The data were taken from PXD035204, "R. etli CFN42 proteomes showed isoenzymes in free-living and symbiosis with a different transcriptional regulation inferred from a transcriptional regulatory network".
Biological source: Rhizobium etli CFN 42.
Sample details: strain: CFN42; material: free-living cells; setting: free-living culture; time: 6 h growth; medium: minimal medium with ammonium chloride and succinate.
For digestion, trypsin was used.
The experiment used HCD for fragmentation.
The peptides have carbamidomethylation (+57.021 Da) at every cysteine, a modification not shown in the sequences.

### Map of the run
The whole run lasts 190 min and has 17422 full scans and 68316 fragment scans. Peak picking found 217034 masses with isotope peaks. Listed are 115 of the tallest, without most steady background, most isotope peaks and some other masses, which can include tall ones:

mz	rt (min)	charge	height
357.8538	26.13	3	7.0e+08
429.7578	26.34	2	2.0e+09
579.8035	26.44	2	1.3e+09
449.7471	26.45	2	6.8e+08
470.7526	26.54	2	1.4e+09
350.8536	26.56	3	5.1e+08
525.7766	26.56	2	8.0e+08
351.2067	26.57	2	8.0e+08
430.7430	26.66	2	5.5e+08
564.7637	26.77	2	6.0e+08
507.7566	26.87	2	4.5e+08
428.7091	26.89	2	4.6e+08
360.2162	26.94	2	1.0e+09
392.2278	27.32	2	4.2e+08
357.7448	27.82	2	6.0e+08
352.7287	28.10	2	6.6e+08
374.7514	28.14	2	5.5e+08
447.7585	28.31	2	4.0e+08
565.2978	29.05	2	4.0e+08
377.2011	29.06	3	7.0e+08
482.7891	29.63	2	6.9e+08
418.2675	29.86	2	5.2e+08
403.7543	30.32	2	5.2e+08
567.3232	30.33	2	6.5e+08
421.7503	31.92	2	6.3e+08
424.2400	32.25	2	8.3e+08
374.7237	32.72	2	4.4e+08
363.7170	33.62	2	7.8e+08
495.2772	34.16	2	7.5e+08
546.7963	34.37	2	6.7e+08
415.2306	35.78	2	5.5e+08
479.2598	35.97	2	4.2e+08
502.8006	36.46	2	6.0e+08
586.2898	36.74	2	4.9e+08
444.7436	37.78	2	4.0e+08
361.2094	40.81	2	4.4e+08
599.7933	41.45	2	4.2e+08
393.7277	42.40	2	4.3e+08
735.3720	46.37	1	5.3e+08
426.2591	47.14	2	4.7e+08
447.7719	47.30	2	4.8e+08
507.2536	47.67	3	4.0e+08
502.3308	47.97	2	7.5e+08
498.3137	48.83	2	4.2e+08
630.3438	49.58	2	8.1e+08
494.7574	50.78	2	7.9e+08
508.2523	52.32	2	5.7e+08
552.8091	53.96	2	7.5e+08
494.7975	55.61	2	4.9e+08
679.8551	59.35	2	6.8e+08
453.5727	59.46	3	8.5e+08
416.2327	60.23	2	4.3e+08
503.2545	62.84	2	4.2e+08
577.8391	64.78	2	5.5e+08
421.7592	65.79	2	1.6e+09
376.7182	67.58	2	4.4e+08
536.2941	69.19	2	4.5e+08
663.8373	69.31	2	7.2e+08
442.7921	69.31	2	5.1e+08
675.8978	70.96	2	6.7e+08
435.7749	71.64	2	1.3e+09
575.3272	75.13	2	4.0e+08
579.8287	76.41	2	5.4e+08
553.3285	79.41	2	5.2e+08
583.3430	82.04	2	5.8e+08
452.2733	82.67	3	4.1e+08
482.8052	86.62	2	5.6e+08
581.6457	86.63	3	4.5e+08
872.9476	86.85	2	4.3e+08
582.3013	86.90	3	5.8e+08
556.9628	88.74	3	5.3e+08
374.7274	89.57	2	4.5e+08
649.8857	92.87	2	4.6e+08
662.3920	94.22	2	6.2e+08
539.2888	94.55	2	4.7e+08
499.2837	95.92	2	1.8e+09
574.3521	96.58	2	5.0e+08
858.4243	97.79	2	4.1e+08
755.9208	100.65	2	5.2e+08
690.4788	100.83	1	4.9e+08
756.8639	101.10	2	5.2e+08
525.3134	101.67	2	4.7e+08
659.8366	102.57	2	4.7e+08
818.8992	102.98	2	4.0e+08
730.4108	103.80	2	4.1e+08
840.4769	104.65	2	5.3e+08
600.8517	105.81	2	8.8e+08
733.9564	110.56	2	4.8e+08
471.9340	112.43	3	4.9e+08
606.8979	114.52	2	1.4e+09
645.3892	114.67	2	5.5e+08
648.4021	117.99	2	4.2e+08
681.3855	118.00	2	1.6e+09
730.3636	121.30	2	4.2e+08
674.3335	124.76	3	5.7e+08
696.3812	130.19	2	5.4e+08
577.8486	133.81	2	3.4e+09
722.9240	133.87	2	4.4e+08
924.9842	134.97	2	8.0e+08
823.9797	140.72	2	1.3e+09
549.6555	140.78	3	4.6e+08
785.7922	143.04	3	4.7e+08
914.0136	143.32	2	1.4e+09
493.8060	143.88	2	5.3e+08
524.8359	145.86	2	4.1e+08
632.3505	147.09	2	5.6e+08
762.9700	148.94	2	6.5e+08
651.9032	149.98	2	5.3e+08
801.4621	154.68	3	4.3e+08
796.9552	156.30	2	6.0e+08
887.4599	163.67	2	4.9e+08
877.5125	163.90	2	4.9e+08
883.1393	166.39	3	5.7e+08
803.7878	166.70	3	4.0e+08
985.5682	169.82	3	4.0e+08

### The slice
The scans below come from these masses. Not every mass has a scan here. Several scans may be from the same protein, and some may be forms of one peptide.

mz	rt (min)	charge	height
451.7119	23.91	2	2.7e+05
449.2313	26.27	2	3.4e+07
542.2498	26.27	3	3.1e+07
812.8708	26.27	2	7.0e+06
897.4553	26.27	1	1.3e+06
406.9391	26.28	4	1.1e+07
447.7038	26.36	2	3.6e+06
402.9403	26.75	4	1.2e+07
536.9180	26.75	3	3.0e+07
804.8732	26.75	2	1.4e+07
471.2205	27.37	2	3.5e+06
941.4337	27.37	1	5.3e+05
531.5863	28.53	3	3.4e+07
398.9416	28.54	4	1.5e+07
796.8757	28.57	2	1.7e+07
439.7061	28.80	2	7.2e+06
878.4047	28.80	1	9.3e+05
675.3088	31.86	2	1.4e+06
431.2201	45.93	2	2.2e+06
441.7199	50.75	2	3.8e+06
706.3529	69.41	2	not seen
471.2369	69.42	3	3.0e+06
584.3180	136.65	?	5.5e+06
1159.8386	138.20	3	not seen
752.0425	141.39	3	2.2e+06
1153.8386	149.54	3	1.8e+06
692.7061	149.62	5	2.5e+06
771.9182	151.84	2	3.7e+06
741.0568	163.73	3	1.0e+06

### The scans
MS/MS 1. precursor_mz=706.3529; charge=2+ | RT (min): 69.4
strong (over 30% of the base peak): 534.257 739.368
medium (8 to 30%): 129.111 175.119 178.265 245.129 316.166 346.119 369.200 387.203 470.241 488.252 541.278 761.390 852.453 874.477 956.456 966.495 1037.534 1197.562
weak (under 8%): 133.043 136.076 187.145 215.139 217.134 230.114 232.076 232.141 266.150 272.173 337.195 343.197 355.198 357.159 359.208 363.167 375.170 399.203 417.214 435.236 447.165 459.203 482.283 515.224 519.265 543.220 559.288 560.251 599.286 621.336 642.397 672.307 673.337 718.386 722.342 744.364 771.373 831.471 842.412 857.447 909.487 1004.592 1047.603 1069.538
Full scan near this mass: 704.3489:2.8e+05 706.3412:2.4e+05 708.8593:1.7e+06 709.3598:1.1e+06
Assignments:
175.119  y1
232.141  y2
369.200  y3
482.283  y4
739.368  y6
852.453  y7
966.495  y8
1037.534  y9
519.265  y9++
1197.562  y10
599.286  y10++
215.139  b2
375.170  b3
560.251  b5
673.337  b6
722.342  y6-NH3
357.159  b3-H2O
543.220  b5-NH3
187.145  a2
346.119  CAN internal
447.165  TCAN internal
459.203  CANI internal
133.043  imm. C(cam)
Matches:
* LTCANIPCIHGR - 99%
From: N-acetylglucosamine kinase (RHE_CH03685, Q2K3Z6)

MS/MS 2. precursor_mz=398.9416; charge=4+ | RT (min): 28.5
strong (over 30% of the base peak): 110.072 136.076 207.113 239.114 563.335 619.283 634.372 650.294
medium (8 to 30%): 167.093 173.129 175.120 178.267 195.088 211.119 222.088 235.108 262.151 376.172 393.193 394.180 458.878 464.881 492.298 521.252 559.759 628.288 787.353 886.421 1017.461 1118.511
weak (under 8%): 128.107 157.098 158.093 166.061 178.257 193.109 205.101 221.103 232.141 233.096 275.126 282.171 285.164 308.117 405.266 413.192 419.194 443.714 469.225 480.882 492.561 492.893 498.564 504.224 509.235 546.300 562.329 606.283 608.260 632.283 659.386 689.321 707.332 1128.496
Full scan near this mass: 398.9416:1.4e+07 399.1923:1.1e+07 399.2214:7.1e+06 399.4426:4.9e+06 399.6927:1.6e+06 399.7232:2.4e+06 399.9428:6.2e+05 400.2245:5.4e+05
Assignments:
175.120  y1
262.151  y2
393.193  y3
521.252  y4
650.294  y5
787.353  y6
394.180  y6++
886.421  y7
443.714  y7++
1017.461  y8
509.235  y8++
1118.511  y9
559.759  y9++
628.288  y10++
419.194  y10+++
464.881  y11+++
498.564  y12+++
707.332  b6
158.093  y1-NH3
504.224  y4-NH3
632.283  y5-H2O
619.283  y10-H2O++
689.321  b6-H2O
173.129  a2
205.101  TM-CO internal
211.119  TH-CO internal
221.103  TH-H2O internal
233.096  TM internal
239.114  TH internal
275.126  HH internal
376.172  THH internal
469.225  HTMV internal
110.072  imm. H
Matches:
* VTHHTMVHEQMSR - 99%
From: Citrate synthase (gltA, Q2K8X4)

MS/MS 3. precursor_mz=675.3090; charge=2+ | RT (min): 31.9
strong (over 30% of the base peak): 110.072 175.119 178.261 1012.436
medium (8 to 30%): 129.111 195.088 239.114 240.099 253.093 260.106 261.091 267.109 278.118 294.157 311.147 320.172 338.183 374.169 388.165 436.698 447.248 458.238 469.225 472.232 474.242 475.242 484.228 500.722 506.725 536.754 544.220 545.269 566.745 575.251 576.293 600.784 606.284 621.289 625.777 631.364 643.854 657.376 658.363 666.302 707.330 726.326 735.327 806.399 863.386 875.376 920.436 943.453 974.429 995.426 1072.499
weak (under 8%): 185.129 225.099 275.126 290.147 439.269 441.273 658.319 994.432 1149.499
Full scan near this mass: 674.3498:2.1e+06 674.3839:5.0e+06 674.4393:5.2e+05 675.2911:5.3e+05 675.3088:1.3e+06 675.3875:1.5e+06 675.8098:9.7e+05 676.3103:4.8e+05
Relative to scan 2, the neutral mass is about 243.13 Da lighter. The peaks in common include that scan's b6. Moved by the same mass, divided by the ion's charge: scan 2's y4 to 278.118 (y2 here), y6 to 544.220 (y4 here), y9 to 875.376 (y7 here), y10++ to 506.725 (y8++ here).
Assignments:
278.118  y2
544.220  y4
875.376  y7
1012.436  y8
506.725  y8++
1149.499  y9
575.251  y9++
625.777  y10++
338.183  b3
475.242  b4
576.293  b5
707.330  b6
806.399  b7
943.453  b8
472.232  b8++
1072.499  b9
536.754  b9++
600.784  b10++
260.106  y2-H2O
261.091  y2-NH3
994.432  y8-H2O
320.172  b3-H2O
447.248  a4
666.302  precursor-H2O++
239.114  TH internal
267.109  HE internal
275.126  HH internal
469.225  HTMV internal
110.072  imm. H
Matches:
* VTHHTMVHEQM - 99%
From: Citrate synthase (gltA, Q2K8X4)

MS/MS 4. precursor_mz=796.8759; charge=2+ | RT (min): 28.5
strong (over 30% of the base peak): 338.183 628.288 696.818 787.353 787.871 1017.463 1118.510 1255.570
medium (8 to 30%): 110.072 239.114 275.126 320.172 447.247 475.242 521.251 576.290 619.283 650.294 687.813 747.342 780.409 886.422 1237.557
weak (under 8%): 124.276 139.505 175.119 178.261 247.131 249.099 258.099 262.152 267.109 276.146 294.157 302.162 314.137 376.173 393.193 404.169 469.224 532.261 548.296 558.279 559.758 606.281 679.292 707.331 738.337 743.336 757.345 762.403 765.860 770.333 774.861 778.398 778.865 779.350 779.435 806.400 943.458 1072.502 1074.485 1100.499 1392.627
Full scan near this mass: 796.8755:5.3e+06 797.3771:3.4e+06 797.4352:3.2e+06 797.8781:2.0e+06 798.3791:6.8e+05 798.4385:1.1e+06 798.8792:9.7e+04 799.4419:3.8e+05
Same neutral mass as scan 2, in a different charge state and at about the same time. The peaks in common include scan 2's y4, y5, y6, y7, y8, y9, y9++ and y10++.
Assignments:
175.119  y1
262.152  y2
393.193  y3
521.251  y4
650.294  y5
787.353  y6
886.422  y7
1017.463  y8
1118.510  y9
559.758  y9++
1255.570  y10
628.288  y10++
1392.627  y11
696.818  y11++
747.342  y12++
338.183  b3
475.242  b4
576.290  b5
707.331  b6
806.400  b7
943.458  b8
1072.502  b9
770.333  y6-NH3
1100.499  y9-H2O
1237.557  y10-H2O
619.283  y10-H2O++
687.813  y11-H2O++
738.337  y12-H2O++
320.172  b3-H2O
558.279  b5-H2O
447.247  a4
548.296  a5
787.871  precursor-H2O++
239.114  TH internal
247.131  HH-CO internal
249.099  HE-H2O internal
267.109  HE internal
275.126  HH internal
376.173  THH internal
469.224  HTMV internal
110.072  imm. H
Matches:
* VTHHTMVHEQMSR - 99%
From: Citrate synthase (gltA, Q2K8X4)

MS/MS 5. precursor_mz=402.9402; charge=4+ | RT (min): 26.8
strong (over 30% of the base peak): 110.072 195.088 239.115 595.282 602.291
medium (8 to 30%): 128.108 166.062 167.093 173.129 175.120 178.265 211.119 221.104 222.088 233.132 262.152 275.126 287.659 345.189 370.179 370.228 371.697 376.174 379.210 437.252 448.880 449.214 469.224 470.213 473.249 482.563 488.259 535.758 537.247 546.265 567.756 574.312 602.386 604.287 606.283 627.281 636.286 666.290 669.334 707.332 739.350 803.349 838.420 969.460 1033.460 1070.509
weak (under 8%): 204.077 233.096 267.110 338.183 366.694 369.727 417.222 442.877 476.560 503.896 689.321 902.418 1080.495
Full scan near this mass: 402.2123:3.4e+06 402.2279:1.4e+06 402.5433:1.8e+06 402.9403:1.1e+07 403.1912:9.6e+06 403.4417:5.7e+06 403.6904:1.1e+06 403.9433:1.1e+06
Against scan 2, this peptide measures about 15.99 Da heavier. Shared peaks include scan 2's b6, y1 and y2. Shifted by that mass: that scan's y4 to 537.247, y5 to 666.290, y6 to 803.349, y7 to 902.418, y8 to 1033.460.
Assignments:
175.120  y1
262.152  y2
537.247  y4
666.290  y5
803.349  y6
902.418  y7
1033.460  y8
567.756  y9++
636.286  y10++
470.213  y11+++
503.896  y12+++
338.183  b3
707.332  b6
345.189  y3-CH4SO
473.249  y4-CH4SO
602.291  y5-CH4SO
739.350  y6-CH4SO
838.420  y7-CH4SO
969.460  y8-CH4SO
1070.509  y9-CH4SO
535.758  y9-CH4SO++
604.287  y10-CH4SO++
627.281  y10-H2O++
689.321  b6-H2O
173.129  a2
376.174  THH internal
469.224  HTMV internal
110.072  imm. H
Matches:
* VTHHTMVHEQM(+15.99)SR - 99%
From: Citrate synthase (gltA, Q2K8X4)

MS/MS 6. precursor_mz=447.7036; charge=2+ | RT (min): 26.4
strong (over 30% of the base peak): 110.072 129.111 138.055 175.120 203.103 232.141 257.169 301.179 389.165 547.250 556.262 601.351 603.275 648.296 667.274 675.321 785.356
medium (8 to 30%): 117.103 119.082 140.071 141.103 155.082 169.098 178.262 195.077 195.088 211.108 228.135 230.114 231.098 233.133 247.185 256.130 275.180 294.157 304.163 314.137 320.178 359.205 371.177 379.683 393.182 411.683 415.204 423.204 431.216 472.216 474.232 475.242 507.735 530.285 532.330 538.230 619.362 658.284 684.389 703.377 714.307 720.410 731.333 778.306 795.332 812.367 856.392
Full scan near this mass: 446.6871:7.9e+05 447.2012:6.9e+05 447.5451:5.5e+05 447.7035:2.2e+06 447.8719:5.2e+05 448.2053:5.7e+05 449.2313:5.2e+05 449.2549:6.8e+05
Assignments:
175.120  y1
423.204  y3
538.230  y4
667.274  y5
795.332  y6
228.135  b2
359.205  y3-CH4SO
474.232  y4-CH4SO
603.275  y5-CH4SO
731.333  y6-CH4SO
778.306  y6-NH3
389.165  y6-H2O++
211.108  b2-NH3
Matches:
* VQEDTM(+15.99)R - 99%
From: Transporter protein, essential for bacteroid development protein (bacA, Q2K5K8)

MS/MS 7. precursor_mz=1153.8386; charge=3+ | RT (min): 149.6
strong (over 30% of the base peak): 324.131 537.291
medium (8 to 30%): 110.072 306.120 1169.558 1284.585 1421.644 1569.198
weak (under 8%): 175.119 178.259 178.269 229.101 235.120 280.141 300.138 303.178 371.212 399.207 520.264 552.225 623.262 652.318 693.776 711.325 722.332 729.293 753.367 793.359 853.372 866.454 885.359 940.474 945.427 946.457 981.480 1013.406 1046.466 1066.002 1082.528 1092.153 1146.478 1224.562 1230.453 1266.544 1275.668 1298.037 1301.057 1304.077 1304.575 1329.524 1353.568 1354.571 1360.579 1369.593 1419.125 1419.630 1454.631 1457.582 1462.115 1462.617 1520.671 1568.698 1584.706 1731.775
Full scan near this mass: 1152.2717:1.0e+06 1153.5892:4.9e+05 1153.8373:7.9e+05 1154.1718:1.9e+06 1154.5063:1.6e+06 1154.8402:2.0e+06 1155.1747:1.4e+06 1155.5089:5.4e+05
Assignments:
175.119  y1
303.178  y2
537.291  y4
652.318  y5
753.367  y6
866.454  y7
981.480  y8
1082.528  y9
1169.558  y10
1284.585  y11
1421.644  y12
711.325  y12++
1584.706  y13
1731.775  y14
945.427  y16++
1066.002  y19++
1304.077  y23++
1369.593  y24++
1419.125  y25++
1568.698  y28++
324.131  b3
552.225  b5
623.262  b6
722.332  b7
853.372  b8
1013.406  b9
1230.453  b11
1329.524  b12
693.776  b13++
1457.582  b14
729.293  b14++
1462.115  b27++
520.264  y4-NH3
1360.579  y24-H2O++
306.120  b3-H2O
229.101  PM internal
235.120  HP internal
300.138  PMA internal
399.207  PMAV internal
110.072  imm. H
1304.575  y23++ 13C
1419.630  y25++ 13C
1462.617  b27++ 13C
1569.198  y28++ 13C
Matches:
* DAHPMAVMCGCVGALSAFYHDSTDITDPHQR - 99%
From: Citrate synthase (gltA, Q2K8X4)

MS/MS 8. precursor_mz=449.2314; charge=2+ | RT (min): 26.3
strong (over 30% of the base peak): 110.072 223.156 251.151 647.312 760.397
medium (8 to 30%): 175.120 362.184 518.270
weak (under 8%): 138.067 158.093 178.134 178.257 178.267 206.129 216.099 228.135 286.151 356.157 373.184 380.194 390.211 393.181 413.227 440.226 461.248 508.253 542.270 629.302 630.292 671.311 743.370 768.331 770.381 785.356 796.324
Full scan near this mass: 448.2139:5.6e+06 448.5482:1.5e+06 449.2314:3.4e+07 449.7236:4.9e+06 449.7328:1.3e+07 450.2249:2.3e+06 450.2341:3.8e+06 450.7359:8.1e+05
Assignments:
175.120  y1
390.211  y3
461.248  y4
518.270  y5
647.312  y6
760.397  y7
251.151  b2
380.194  b3
508.253  b5
158.093  y1-NH3
286.151  y2-NH3
373.184  y3-NH3
629.302  y6-H2O
630.292  y6-NH3
743.370  y7-NH3
362.184  b3-H2O
223.156  a2
440.226  precursor-H2O++
216.099  SQ internal
110.072  imm. H
Matches:
* HIEGASQR - 99%
From: Transporter protein, essential for bacteroid development protein (bacA, Q2K5K8)

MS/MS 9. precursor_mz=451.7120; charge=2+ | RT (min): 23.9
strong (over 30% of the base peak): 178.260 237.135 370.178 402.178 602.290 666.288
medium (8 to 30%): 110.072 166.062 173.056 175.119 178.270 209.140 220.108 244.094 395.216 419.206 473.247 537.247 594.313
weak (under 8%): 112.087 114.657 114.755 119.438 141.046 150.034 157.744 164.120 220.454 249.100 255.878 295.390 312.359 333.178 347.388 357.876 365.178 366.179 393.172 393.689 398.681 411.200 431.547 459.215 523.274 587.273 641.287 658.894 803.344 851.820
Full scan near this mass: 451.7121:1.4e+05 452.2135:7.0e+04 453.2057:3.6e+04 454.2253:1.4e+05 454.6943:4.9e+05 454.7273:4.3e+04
Compared with scan 5, the neutral mass is about 706.32 Da lighter. Shared peaks include scan 5's y1, y4, y5 and y6.
Assignments:
175.119  y1
537.247  y4
666.288  y5
803.344  y6
402.178  y6++
237.135  b2
366.179  b3
473.247  y4-CH4SO
602.290  y5-CH4SO
370.178  y6-CH4SO++
393.172  y6-H2O++
209.140  a2
110.072  imm. H
112.087  imm. R-NH3
Matches:
* VHEQM(+15.99)SR - 95%
From: Citrate synthase (gltA, Q2K8X4)

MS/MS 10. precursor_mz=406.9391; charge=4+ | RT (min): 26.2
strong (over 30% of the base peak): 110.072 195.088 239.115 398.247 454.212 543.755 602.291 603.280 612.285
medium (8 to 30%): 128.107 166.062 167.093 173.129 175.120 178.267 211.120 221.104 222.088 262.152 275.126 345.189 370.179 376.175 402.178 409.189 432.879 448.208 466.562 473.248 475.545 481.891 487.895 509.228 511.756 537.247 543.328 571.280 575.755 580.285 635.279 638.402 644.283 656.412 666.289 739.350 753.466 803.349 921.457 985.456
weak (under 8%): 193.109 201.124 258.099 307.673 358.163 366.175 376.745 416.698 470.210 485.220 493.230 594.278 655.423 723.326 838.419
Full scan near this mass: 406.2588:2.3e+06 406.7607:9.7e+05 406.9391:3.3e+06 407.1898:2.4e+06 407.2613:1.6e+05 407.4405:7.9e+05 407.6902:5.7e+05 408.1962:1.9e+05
Compared with scan 5, the neutral mass is about 16.00 Da heavier. Shared peaks include that scan's y1, y2, y4, y5 and y6. Shifted by that mass, divided by the ion's charge: scan 5's b6 to 723.326, y9++ to 575.755, y10++ to 644.283, y11+++ to 475.545, y12+++ to 509.228.
Assignments:
175.120  y1
262.152  y2
409.189  y3
537.247  y4
666.289  y5
803.349  y6
402.178  y6++
575.755  y9++
644.283  y10++
475.545  y11+++
509.228  y12+++
201.124  b2
723.326  b6
345.189  y3-CH4SO
473.248  y4-CH4SO
602.291  y5-CH4SO
739.350  y6-CH4SO
370.179  y6-CH4SO++
838.419  y7-CH4SO
985.456  y8-CH4SO
543.755  y9-CH4SO++
612.285  y10-CH4SO++
635.279  y10-H2O++
173.129  a2
358.163  THH-H2O internal
366.175  VHE internal
376.175  THH internal
485.220  HTM(+15.99)V internal
110.072  imm. H
Matches:
* VTHHTM(+15.99)VHEQM(+15.99)SR - 99%
From: Citrate synthase (gltA, Q2K8X4)

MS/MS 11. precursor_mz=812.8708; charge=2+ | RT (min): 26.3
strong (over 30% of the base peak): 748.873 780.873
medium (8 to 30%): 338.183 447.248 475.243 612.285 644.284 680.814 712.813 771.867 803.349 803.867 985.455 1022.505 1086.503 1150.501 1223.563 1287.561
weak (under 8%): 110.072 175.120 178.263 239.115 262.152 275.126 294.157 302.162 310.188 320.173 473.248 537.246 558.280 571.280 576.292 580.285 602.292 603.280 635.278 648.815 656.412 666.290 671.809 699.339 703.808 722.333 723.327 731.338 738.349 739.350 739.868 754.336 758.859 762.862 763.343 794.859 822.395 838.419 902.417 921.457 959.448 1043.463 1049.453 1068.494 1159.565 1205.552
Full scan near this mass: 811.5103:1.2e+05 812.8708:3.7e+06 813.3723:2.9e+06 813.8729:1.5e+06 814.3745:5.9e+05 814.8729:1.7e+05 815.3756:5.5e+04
Same neutral mass as scan 10, in a different charge state and at about the same time. The peaks in common include scan 10's b6, y1, y2, y4, y5, y6 and y10++.
Assignments:
175.120  y1
262.152  y2
537.246  y4
666.290  y5
803.349  y6
902.417  y7
1049.453  y8
1150.501  y9
1287.561  y10
644.284  y10++
712.813  y11++
763.343  y12++
338.183  b3
475.243  b4
576.292  b5
723.327  b6
822.395  b7
959.448  b8
473.248  y4-CH4SO
602.292  y5-CH4SO
739.350  y6-CH4SO
838.419  y7-CH4SO
985.455  y8-CH4SO
1086.503  y9-CH4SO
1223.563  y10-CH4SO
612.285  y10-CH4SO++
635.278  y10-H2O++
680.814  y11-CH4SO++
703.808  y11-H2O++
731.338  y12-CH4SO++
754.336  y12-H2O++
320.173  b3-H2O
558.280  b5-H2O
310.188  a3
447.248  a4
780.873  precursor-CH4SO++
803.867  precursor-H2O++
110.072  imm. H
Matches:
* VTHHTM(+15.99)VHEQM(+15.99)SR - 99%
From: Citrate synthase (gltA, Q2K8X4)

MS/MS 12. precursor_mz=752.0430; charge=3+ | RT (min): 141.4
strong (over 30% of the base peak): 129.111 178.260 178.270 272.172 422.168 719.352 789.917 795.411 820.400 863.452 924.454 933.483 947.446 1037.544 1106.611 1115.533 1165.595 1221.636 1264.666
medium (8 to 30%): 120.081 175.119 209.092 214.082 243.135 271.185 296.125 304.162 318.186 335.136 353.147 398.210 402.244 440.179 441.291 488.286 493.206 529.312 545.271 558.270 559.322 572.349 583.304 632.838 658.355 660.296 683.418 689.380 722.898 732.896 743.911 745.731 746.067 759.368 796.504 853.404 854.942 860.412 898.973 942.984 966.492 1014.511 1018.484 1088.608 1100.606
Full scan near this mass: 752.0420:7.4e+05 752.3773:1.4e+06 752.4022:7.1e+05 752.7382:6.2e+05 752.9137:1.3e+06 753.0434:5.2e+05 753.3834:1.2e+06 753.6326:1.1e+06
Assignments:
175.119  y1
272.172  y2
529.312  y5
658.355  y6
795.411  y7
398.210  y7++
924.454  y8
1037.544  y9
1165.595  y10
583.304  y10++
1264.666  y11
632.838  y11++
689.380  y12++
732.896  y13++
789.917  y14++
863.452  y15++
898.973  y16++
1014.511  y19++
854.942  y15-NH3++
933.483  y17-H2O++
209.092  b2-H2O
296.125  b3-H2O
353.147  b4-H2O
440.179  b5-H2O
243.135  LE internal
120.081  imm. F
Matches:
* EPSGSAFNSIVQLEHESGIPR - 99%
From: Thermolabile glutaminase (glsA, O87405)

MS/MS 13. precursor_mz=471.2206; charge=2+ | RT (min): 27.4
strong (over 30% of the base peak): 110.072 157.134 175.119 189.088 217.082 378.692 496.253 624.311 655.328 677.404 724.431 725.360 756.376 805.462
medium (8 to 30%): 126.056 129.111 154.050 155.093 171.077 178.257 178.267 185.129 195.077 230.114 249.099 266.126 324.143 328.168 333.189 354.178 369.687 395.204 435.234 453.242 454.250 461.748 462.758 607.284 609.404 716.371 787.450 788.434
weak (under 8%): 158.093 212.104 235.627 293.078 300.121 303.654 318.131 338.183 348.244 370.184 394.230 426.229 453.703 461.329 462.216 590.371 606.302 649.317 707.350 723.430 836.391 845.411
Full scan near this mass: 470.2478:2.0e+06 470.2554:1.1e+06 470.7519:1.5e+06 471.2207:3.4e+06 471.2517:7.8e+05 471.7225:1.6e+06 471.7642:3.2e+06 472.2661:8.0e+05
Assignments:
175.119  y1
338.183  y2
395.204  y3
496.253  y4
624.311  y5
725.360  y6
217.082  b2
318.131  b3
158.093  y1-NH3
606.302  y5-H2O
607.284  y5-NH3
303.654  y5-H2O++
707.350  y6-H2O
354.178  y6-H2O++
836.391  y7-H2O
300.121  b3-H2O
189.088  a2
462.216  precursor-H2O++
Matches:
* SETQTGYR - 99%
From: Thermolabile glutaminase (glsA, O87405)

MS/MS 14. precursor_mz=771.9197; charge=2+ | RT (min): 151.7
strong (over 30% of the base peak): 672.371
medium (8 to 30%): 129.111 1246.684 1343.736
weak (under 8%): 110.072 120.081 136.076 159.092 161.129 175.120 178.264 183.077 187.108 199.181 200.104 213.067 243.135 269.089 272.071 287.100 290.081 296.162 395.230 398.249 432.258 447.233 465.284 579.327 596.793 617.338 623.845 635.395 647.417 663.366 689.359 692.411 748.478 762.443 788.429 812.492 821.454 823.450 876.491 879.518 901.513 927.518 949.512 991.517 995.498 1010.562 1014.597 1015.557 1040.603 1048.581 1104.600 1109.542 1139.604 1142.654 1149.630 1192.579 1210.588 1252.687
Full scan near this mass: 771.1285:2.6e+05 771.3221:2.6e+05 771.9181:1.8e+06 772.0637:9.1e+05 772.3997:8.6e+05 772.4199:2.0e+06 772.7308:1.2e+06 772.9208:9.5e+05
Assignments:
175.120  y1
432.258  y4
579.327  y5
692.411  y6
821.454  y7
949.512  y8
1048.581  y9
1149.630  y10
1246.684  y11
623.845  y11++
1343.736  y12
672.371  y12++
200.104  b2
663.366  y12-H2O++
183.077  b2-NH3
243.135  EL internal
296.162  PPT internal
395.230  PPTV internal
120.081  imm. F
Matches:
* AQPPTVQELFSAVR - 99%
From: Transporter protein, essential for bacteroid development protein (bacA, Q2K5K8)

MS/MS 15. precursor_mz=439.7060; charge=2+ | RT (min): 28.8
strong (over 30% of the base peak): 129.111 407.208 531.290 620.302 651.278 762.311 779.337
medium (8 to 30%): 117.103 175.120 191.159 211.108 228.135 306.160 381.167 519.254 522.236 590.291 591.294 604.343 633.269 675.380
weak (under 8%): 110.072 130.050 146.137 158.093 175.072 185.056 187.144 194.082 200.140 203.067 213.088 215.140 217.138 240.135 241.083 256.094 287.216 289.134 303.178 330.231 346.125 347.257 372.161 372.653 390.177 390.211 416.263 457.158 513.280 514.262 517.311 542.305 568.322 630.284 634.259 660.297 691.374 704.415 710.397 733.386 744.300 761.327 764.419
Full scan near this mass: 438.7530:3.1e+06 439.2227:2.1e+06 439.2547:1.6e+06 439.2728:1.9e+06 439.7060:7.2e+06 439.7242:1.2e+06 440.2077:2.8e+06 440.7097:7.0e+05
Against scan 6, this peptide measures about 16.00 Da lighter. The peaks in common include that scan's b2 and y1. Shifted by that mass: that scan's y3 to 407.208, y4 to 522.236, y5 to 651.278, y6 to 779.337.
Assignments:
175.120  y1
306.160  y2
407.208  y3
522.236  y4
651.278  y5
779.337  y6
228.135  b2
158.093  y1-NH3
289.134  y2-NH3
633.269  y5-H2O
761.327  y6-H2O
762.311  y6-NH3
381.167  y6-H2O++
211.108  b2-NH3
200.140  a2
346.125  EDT internal
Matches:
* VQEDTMR - 99%
From: Transporter protein, essential for bacteroid development protein (bacA, Q2K5K8)

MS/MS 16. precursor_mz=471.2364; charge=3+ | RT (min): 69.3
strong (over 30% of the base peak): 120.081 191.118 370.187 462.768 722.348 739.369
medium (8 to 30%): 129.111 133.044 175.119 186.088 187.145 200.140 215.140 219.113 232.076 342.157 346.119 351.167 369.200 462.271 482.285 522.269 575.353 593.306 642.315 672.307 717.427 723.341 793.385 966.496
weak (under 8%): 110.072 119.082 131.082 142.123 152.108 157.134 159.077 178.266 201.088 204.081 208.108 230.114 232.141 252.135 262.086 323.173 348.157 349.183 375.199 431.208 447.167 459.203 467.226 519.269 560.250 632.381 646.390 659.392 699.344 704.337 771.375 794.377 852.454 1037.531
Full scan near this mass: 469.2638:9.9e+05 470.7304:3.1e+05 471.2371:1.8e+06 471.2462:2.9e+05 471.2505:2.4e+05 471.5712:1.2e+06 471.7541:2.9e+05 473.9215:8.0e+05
Same neutral mass as scan 1, in a different charge state and at about the same time. The peaks in common include scan 1's y2, y3, y4, y6, y7, y8, y9 and y9++.
Assignments:
175.119  y1
232.141  y2
369.200  y3
482.285  y4
642.315  y5
739.369  y6
370.187  y6++
852.454  y7
966.496  y8
1037.531  y9
519.269  y9++
215.140  b2
560.250  b5
722.348  y6-NH3
187.145  a2
346.119  CAN internal
447.167  TCAN internal
459.203  CANI internal
110.072  imm. H
133.044  imm. C(cam)
Matches:
* LTCANIPCIHGR - 99%
From: N-acetylglucosamine kinase (RHE_CH03685, Q2K3Z6)

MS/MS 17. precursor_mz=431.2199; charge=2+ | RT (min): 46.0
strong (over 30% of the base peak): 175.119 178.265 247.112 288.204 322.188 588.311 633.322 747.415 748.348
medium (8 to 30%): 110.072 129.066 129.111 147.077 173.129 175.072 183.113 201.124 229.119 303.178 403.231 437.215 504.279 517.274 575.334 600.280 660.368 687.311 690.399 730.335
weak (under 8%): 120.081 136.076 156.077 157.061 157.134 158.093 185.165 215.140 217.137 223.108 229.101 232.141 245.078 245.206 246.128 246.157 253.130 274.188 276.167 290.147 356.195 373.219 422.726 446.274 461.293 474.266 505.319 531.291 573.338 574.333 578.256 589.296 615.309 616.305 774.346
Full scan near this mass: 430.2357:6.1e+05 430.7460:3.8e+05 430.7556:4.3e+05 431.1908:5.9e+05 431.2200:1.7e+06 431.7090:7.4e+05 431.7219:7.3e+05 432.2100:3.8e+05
Assignments:
175.119  y1
288.204  y2
403.231  y3
504.279  y4
633.322  y5
748.348  y6
229.119  b2
158.093  y1-NH3
615.309  y5-H2O
730.335  y6-H2O
201.124  a2
245.078  DE internal
Matches:
* IDETDIR - 50%
* IDETDLR - 50%
The I/L forms fit the peaks equally well.
From: Ribonuclease HII (rnhB, Q2KBV7)
Another precursor seems to contribute: SSSYDFR (2+), giving b2 175.072, y2 322.188, y3 437.215, y4 600.280, y5 687.311, y6 774.346

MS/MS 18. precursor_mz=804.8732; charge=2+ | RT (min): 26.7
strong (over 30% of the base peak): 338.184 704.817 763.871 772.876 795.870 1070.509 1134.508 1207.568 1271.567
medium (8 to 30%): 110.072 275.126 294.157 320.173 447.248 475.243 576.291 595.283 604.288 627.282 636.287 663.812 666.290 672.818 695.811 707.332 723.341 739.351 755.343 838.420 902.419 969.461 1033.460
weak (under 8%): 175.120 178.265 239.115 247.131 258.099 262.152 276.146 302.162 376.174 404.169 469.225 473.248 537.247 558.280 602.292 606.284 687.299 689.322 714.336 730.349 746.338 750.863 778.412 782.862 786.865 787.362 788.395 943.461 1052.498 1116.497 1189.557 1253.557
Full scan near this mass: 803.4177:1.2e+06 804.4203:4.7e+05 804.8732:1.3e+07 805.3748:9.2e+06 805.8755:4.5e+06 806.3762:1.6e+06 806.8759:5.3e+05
Same neutral mass as scan 5, at another charge and at about the same time. The peaks in common include scan 5's b6, y1, y2, y4, y5, y7, y8 and y10++.
Assignments:
175.120  y1
262.152  y2
537.247  y4
666.290  y5
902.419  y7
1033.460  y8
1134.508  y9
1271.567  y10
636.287  y10++
704.817  y11++
755.343  y12++
338.184  b3
475.243  b4
576.291  b5
707.332  b6
943.461  b8
473.248  y4-CH4SO
602.292  y5-CH4SO
739.351  y6-CH4SO
838.420  y7-CH4SO
969.461  y8-CH4SO
1070.509  y9-CH4SO
1116.497  y9-H2O
1207.568  y10-CH4SO
1253.557  y10-H2O
604.288  y10-CH4SO++
627.282  y10-H2O++
672.818  y11-CH4SO++
695.811  y11-H2O++
723.341  y12-CH4SO++
746.338  y12-H2O++
320.173  b3-H2O
558.280  b5-H2O
689.322  b6-H2O
788.395  b7-H2O
447.248  a4
772.876  precursor-CH4SO++
795.870  precursor-H2O++
239.115  TH internal
247.131  HH-CO internal
275.126  HH internal
376.174  THH internal
469.225  HTMV internal
110.072  imm. H
Matches:
* VTHHTMVHEQM(+15.99)SR - 99%
From: Citrate synthase (gltA, Q2K8X4)

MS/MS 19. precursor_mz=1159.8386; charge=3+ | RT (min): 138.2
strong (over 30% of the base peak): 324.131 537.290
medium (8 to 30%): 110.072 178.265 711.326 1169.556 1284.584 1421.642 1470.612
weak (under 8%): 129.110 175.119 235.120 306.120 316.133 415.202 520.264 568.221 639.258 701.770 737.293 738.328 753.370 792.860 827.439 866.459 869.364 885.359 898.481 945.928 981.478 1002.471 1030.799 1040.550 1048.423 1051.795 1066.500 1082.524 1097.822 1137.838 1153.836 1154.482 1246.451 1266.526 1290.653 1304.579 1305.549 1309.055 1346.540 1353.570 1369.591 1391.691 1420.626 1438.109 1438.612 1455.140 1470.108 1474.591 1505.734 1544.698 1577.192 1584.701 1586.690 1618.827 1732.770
Assignments:
175.119  y1
537.290  y4
753.370  y6
981.478  y8
1082.524  y9
1169.556  y10
1284.584  y11
1421.642  y12
711.326  y12++
1584.701  y13
792.860  y13++
1369.591  y24++
324.131  b3
568.221  b5
639.258  b6
738.328  b7
869.364  b8
1246.451  b11
701.770  b13++
737.293  b14++
1470.108  b27++
520.264  y4-NH3
306.120  b3-H2O
1137.838  precursor-CH4SO+++
235.120  HP internal
316.133  PM(+15.99)A internal
415.202  PM(+15.99)AV internal
110.072  imm. H
1470.612  b27++ 13C
Matches:
* DAHPM(+15.99)AVMCGCVGALSAFYHDSTDITDPHQR at M+2 - 99%
From: Citrate synthase (gltA, Q2K8X4)

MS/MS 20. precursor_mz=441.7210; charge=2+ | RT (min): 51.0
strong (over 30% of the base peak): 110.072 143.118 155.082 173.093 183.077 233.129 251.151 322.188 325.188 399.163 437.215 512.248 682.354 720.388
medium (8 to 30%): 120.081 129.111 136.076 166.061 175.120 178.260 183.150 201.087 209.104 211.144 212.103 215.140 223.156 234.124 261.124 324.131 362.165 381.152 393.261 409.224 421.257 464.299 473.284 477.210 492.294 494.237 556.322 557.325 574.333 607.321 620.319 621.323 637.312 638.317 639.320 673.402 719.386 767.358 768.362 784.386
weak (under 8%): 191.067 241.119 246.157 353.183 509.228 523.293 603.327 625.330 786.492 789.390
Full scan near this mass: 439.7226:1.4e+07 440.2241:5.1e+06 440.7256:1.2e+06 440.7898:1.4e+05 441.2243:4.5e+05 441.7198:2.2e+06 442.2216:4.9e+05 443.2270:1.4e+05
Assignments:
191.067  y2
399.163  y4
512.248  y5
625.330  y6
682.354  y7
201.087  b2
381.152  y4-H2O
494.237  y5-H2O
607.321  y6-H2O
183.077  b2-H2O
353.183  b4-H2O
603.327  b6-H2O
789.390  b8-H2O
173.093  a2
322.188  LHA internal
324.131  HAD internal
421.257  GILH internal
437.215  LHAD internal
110.072  imm. H
Matches:
* EAGILHADG - 99%
From: Transporter protein, essential for bacteroid development protein (bacA, Q2K5K8)

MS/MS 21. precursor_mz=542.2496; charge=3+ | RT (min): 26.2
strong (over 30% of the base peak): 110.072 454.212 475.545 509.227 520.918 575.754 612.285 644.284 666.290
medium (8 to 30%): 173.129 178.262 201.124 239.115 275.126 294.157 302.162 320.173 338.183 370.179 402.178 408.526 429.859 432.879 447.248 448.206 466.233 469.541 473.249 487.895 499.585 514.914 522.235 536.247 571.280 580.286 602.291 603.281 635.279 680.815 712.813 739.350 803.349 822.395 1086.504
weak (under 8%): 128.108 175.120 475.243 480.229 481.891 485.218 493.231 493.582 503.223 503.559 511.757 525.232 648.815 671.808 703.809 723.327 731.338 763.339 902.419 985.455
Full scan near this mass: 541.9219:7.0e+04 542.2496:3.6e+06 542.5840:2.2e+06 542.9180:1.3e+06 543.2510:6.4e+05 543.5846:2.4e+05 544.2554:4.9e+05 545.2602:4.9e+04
Same neutral mass as scan 11, in a different charge state and at about the same time. Recurring here: that scan's b7, y1, y5, y6, y7, y10++, y11++ and y12++.
Assignments:
175.120  y1
666.290  y5
803.349  y6
402.178  y6++
902.419  y7
525.232  y8++
575.754  y9++
644.284  y10++
429.859  y10+++
712.813  y11++
475.545  y11+++
763.339  y12++
509.227  y12+++
201.124  b2
338.183  b3
475.243  b4
723.327  b6
822.395  b7
480.229  b8++
473.249  y4-CH4SO
602.291  y5-CH4SO
739.350  y6-CH4SO
370.179  y6-CH4SO++
985.455  y8-CH4SO
493.231  y8-CH4SO++
1086.504  y9-CH4SO
612.285  y10-CH4SO++
635.279  y10-H2O++
680.815  y11-CH4SO++
703.809  y11-H2O++
731.338  y12-CH4SO++
320.173  b3-H2O
173.129  a2
447.248  a4
520.918  precursor-CH4SO+++
536.247  precursor-H2O+++
485.218  HTM(+15.99)V internal
110.072  imm. H
Matches:
* VTHHTM(+15.99)VHEQM(+15.99)SR - 99%
From: Citrate synthase (gltA, Q2K8X4)

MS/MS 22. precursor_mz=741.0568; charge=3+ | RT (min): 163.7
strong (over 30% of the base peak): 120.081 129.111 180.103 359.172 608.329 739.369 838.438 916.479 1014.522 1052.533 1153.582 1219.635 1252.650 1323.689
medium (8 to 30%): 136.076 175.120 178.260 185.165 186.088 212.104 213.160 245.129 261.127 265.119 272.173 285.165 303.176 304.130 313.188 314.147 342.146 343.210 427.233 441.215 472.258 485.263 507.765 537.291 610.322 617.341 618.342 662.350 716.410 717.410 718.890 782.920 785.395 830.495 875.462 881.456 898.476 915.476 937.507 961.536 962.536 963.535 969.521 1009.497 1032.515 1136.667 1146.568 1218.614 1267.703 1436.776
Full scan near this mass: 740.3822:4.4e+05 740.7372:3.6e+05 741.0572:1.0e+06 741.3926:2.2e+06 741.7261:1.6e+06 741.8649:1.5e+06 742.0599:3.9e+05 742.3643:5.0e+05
Assignments:
175.120  y1
272.173  y2
343.210  y3
537.291  y5
608.329  y6
739.369  y7
838.438  y8
937.507  y9
1052.533  y10
1153.582  y11
1252.650  y12
1323.689  y13
662.350  y13++
1436.776  y14
718.890  y14++
782.920  y16++
875.462  y18++
212.104  b2
359.172  b3
472.258  b4
785.395  b8
898.476  b9
969.521  b10
342.146  b3-NH3
881.456  b9-NH3
186.088  NA internal
245.129  PF internal
313.188  AGAI internal
314.147  NAGA internal
120.081  imm. F
Matches:
* NPFINAGAIAVTDVVMAGHAPR - 99%
From: Thermolabile glutaminase (glsA, O87405)

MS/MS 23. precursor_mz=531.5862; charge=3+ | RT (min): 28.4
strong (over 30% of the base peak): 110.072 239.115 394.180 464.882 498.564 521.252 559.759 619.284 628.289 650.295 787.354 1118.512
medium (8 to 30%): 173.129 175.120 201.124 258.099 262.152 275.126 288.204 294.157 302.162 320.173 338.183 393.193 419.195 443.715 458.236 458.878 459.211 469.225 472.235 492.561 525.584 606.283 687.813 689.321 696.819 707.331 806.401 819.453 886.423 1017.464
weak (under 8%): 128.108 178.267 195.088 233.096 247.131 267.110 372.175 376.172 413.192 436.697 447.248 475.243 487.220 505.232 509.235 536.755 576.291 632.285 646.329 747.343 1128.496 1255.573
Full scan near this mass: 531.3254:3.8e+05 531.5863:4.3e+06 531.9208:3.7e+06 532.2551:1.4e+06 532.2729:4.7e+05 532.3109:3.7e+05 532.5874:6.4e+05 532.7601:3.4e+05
The same neutral mass as scan 4, at another charge and at about the same time. Recurring here: scan 4's y7, y8, y9, y9++, y10, y10++, y11++ and y12++.
Assignments:
175.120  y1
262.152  y2
393.193  y3
521.252  y4
650.295  y5
787.354  y6
394.180  y6++
886.423  y7
443.715  y7++
1017.464  y8
509.235  y8++
1118.512  y9
559.759  y9++
1255.573  y10
628.289  y10++
419.195  y10+++
696.819  y11++
464.882  y11+++
747.343  y12++
498.564  y12+++
201.124  b2
338.183  b3
475.243  b4
576.291  b5
707.331  b6
806.401  b7
472.235  b8++
536.755  b9++
632.285  y5-H2O
619.284  y10-H2O++
687.813  y11-H2O++
320.173  b3-H2O
689.321  b6-H2O
173.129  a2
447.248  a4
525.584  precursor-H2O+++
233.096  TM internal
239.115  TH internal
247.131  HH-CO internal
267.110  HE internal
275.126  HH internal
376.172  THH internal
469.225  HTMV internal
110.072  imm. H
Matches:
* VTHHTMVHEQMSR - 99%
From: Citrate synthase (gltA, Q2K8X4)

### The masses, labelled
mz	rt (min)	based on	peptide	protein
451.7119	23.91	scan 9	VHEQM(+15.99)SR	gltA
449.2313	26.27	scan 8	HIEGASQR	bacA
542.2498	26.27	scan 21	VTHHTM(+15.99)VHEQM(+15.99)SR	gltA
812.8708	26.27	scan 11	VTHHTM(+15.99)VHEQM(+15.99)SR	gltA
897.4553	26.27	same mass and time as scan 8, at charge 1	HIEGASQR	bacA
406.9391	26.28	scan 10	VTHHTM(+15.99)VHEQM(+15.99)SR	gltA
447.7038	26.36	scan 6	VQEDTM(+15.99)R	bacA
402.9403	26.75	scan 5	VTHHTMVHEQM(+15.99)SR	gltA
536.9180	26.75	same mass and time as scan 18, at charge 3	VTHHTMVHEQM(+15.99)SR	gltA
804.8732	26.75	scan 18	VTHHTMVHEQM(+15.99)SR	gltA
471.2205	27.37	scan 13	SETQTGYR	glsA
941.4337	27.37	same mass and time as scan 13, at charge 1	SETQTGYR	glsA
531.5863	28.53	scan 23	VTHHTMVHEQMSR	gltA
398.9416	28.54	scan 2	VTHHTMVHEQMSR	gltA
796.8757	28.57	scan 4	VTHHTMVHEQMSR	gltA
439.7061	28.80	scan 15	VQEDTMR	bacA
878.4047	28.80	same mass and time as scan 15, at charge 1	VQEDTMR	bacA
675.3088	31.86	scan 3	VTHHTMVHEQM	gltA
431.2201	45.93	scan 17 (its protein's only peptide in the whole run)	IDETDIR (I or L uncertain)	rnhB (rests on one peptide)
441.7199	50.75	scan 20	EAGILHADG	bacA
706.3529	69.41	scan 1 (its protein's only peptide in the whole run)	LTCANIPCIHGR	N-acetylglucosamine kinase (Q2K3Z6) (rests on one peptide)
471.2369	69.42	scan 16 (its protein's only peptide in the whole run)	LTCANIPCIHGR	N-acetylglucosamine kinase (Q2K3Z6) (rests on one peptide)
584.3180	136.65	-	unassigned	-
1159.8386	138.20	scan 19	DAHPM(+15.99)AVMCGCVGALSAFYHDSTDITDPHQR at M+2	gltA
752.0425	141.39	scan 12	EPSGSAFNSIVQLEHESGIPR	glsA
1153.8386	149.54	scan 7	DAHPMAVMCGCVGALSAFYHDSTDITDPHQR	gltA
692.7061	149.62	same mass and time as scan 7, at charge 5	DAHPMAVMCGCVGALSAFYHDSTDITDPHQR	gltA
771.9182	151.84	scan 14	AQPPTVQELFSAVR	bacA
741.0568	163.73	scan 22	NPFINAGAIAVTDVVMAGHAPR	glsA

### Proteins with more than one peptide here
- Scans 2, 3, 4, 5, 7, 9, 10, 11, 18, 19, 21 and 23: 4 peptides of Citrate synthase (gltA, Q2K8X4). These scans cover residues 108-120 and 128-158 of its 429 residues.
- Scans 6, 8, 14, 15 and 20: 4 peptides of Transporter protein, essential for bacteroid development protein (bacA, Q2K5K8). These scans cover residues 222-236, 332-345 and 448-456 of its 456 residues.
- Scans 12, 13 and 22: 3 peptides of Thermolabile glutaminase (glsA, O87405). These scans cover residues 89-131 and 159-166 of its 309 residues.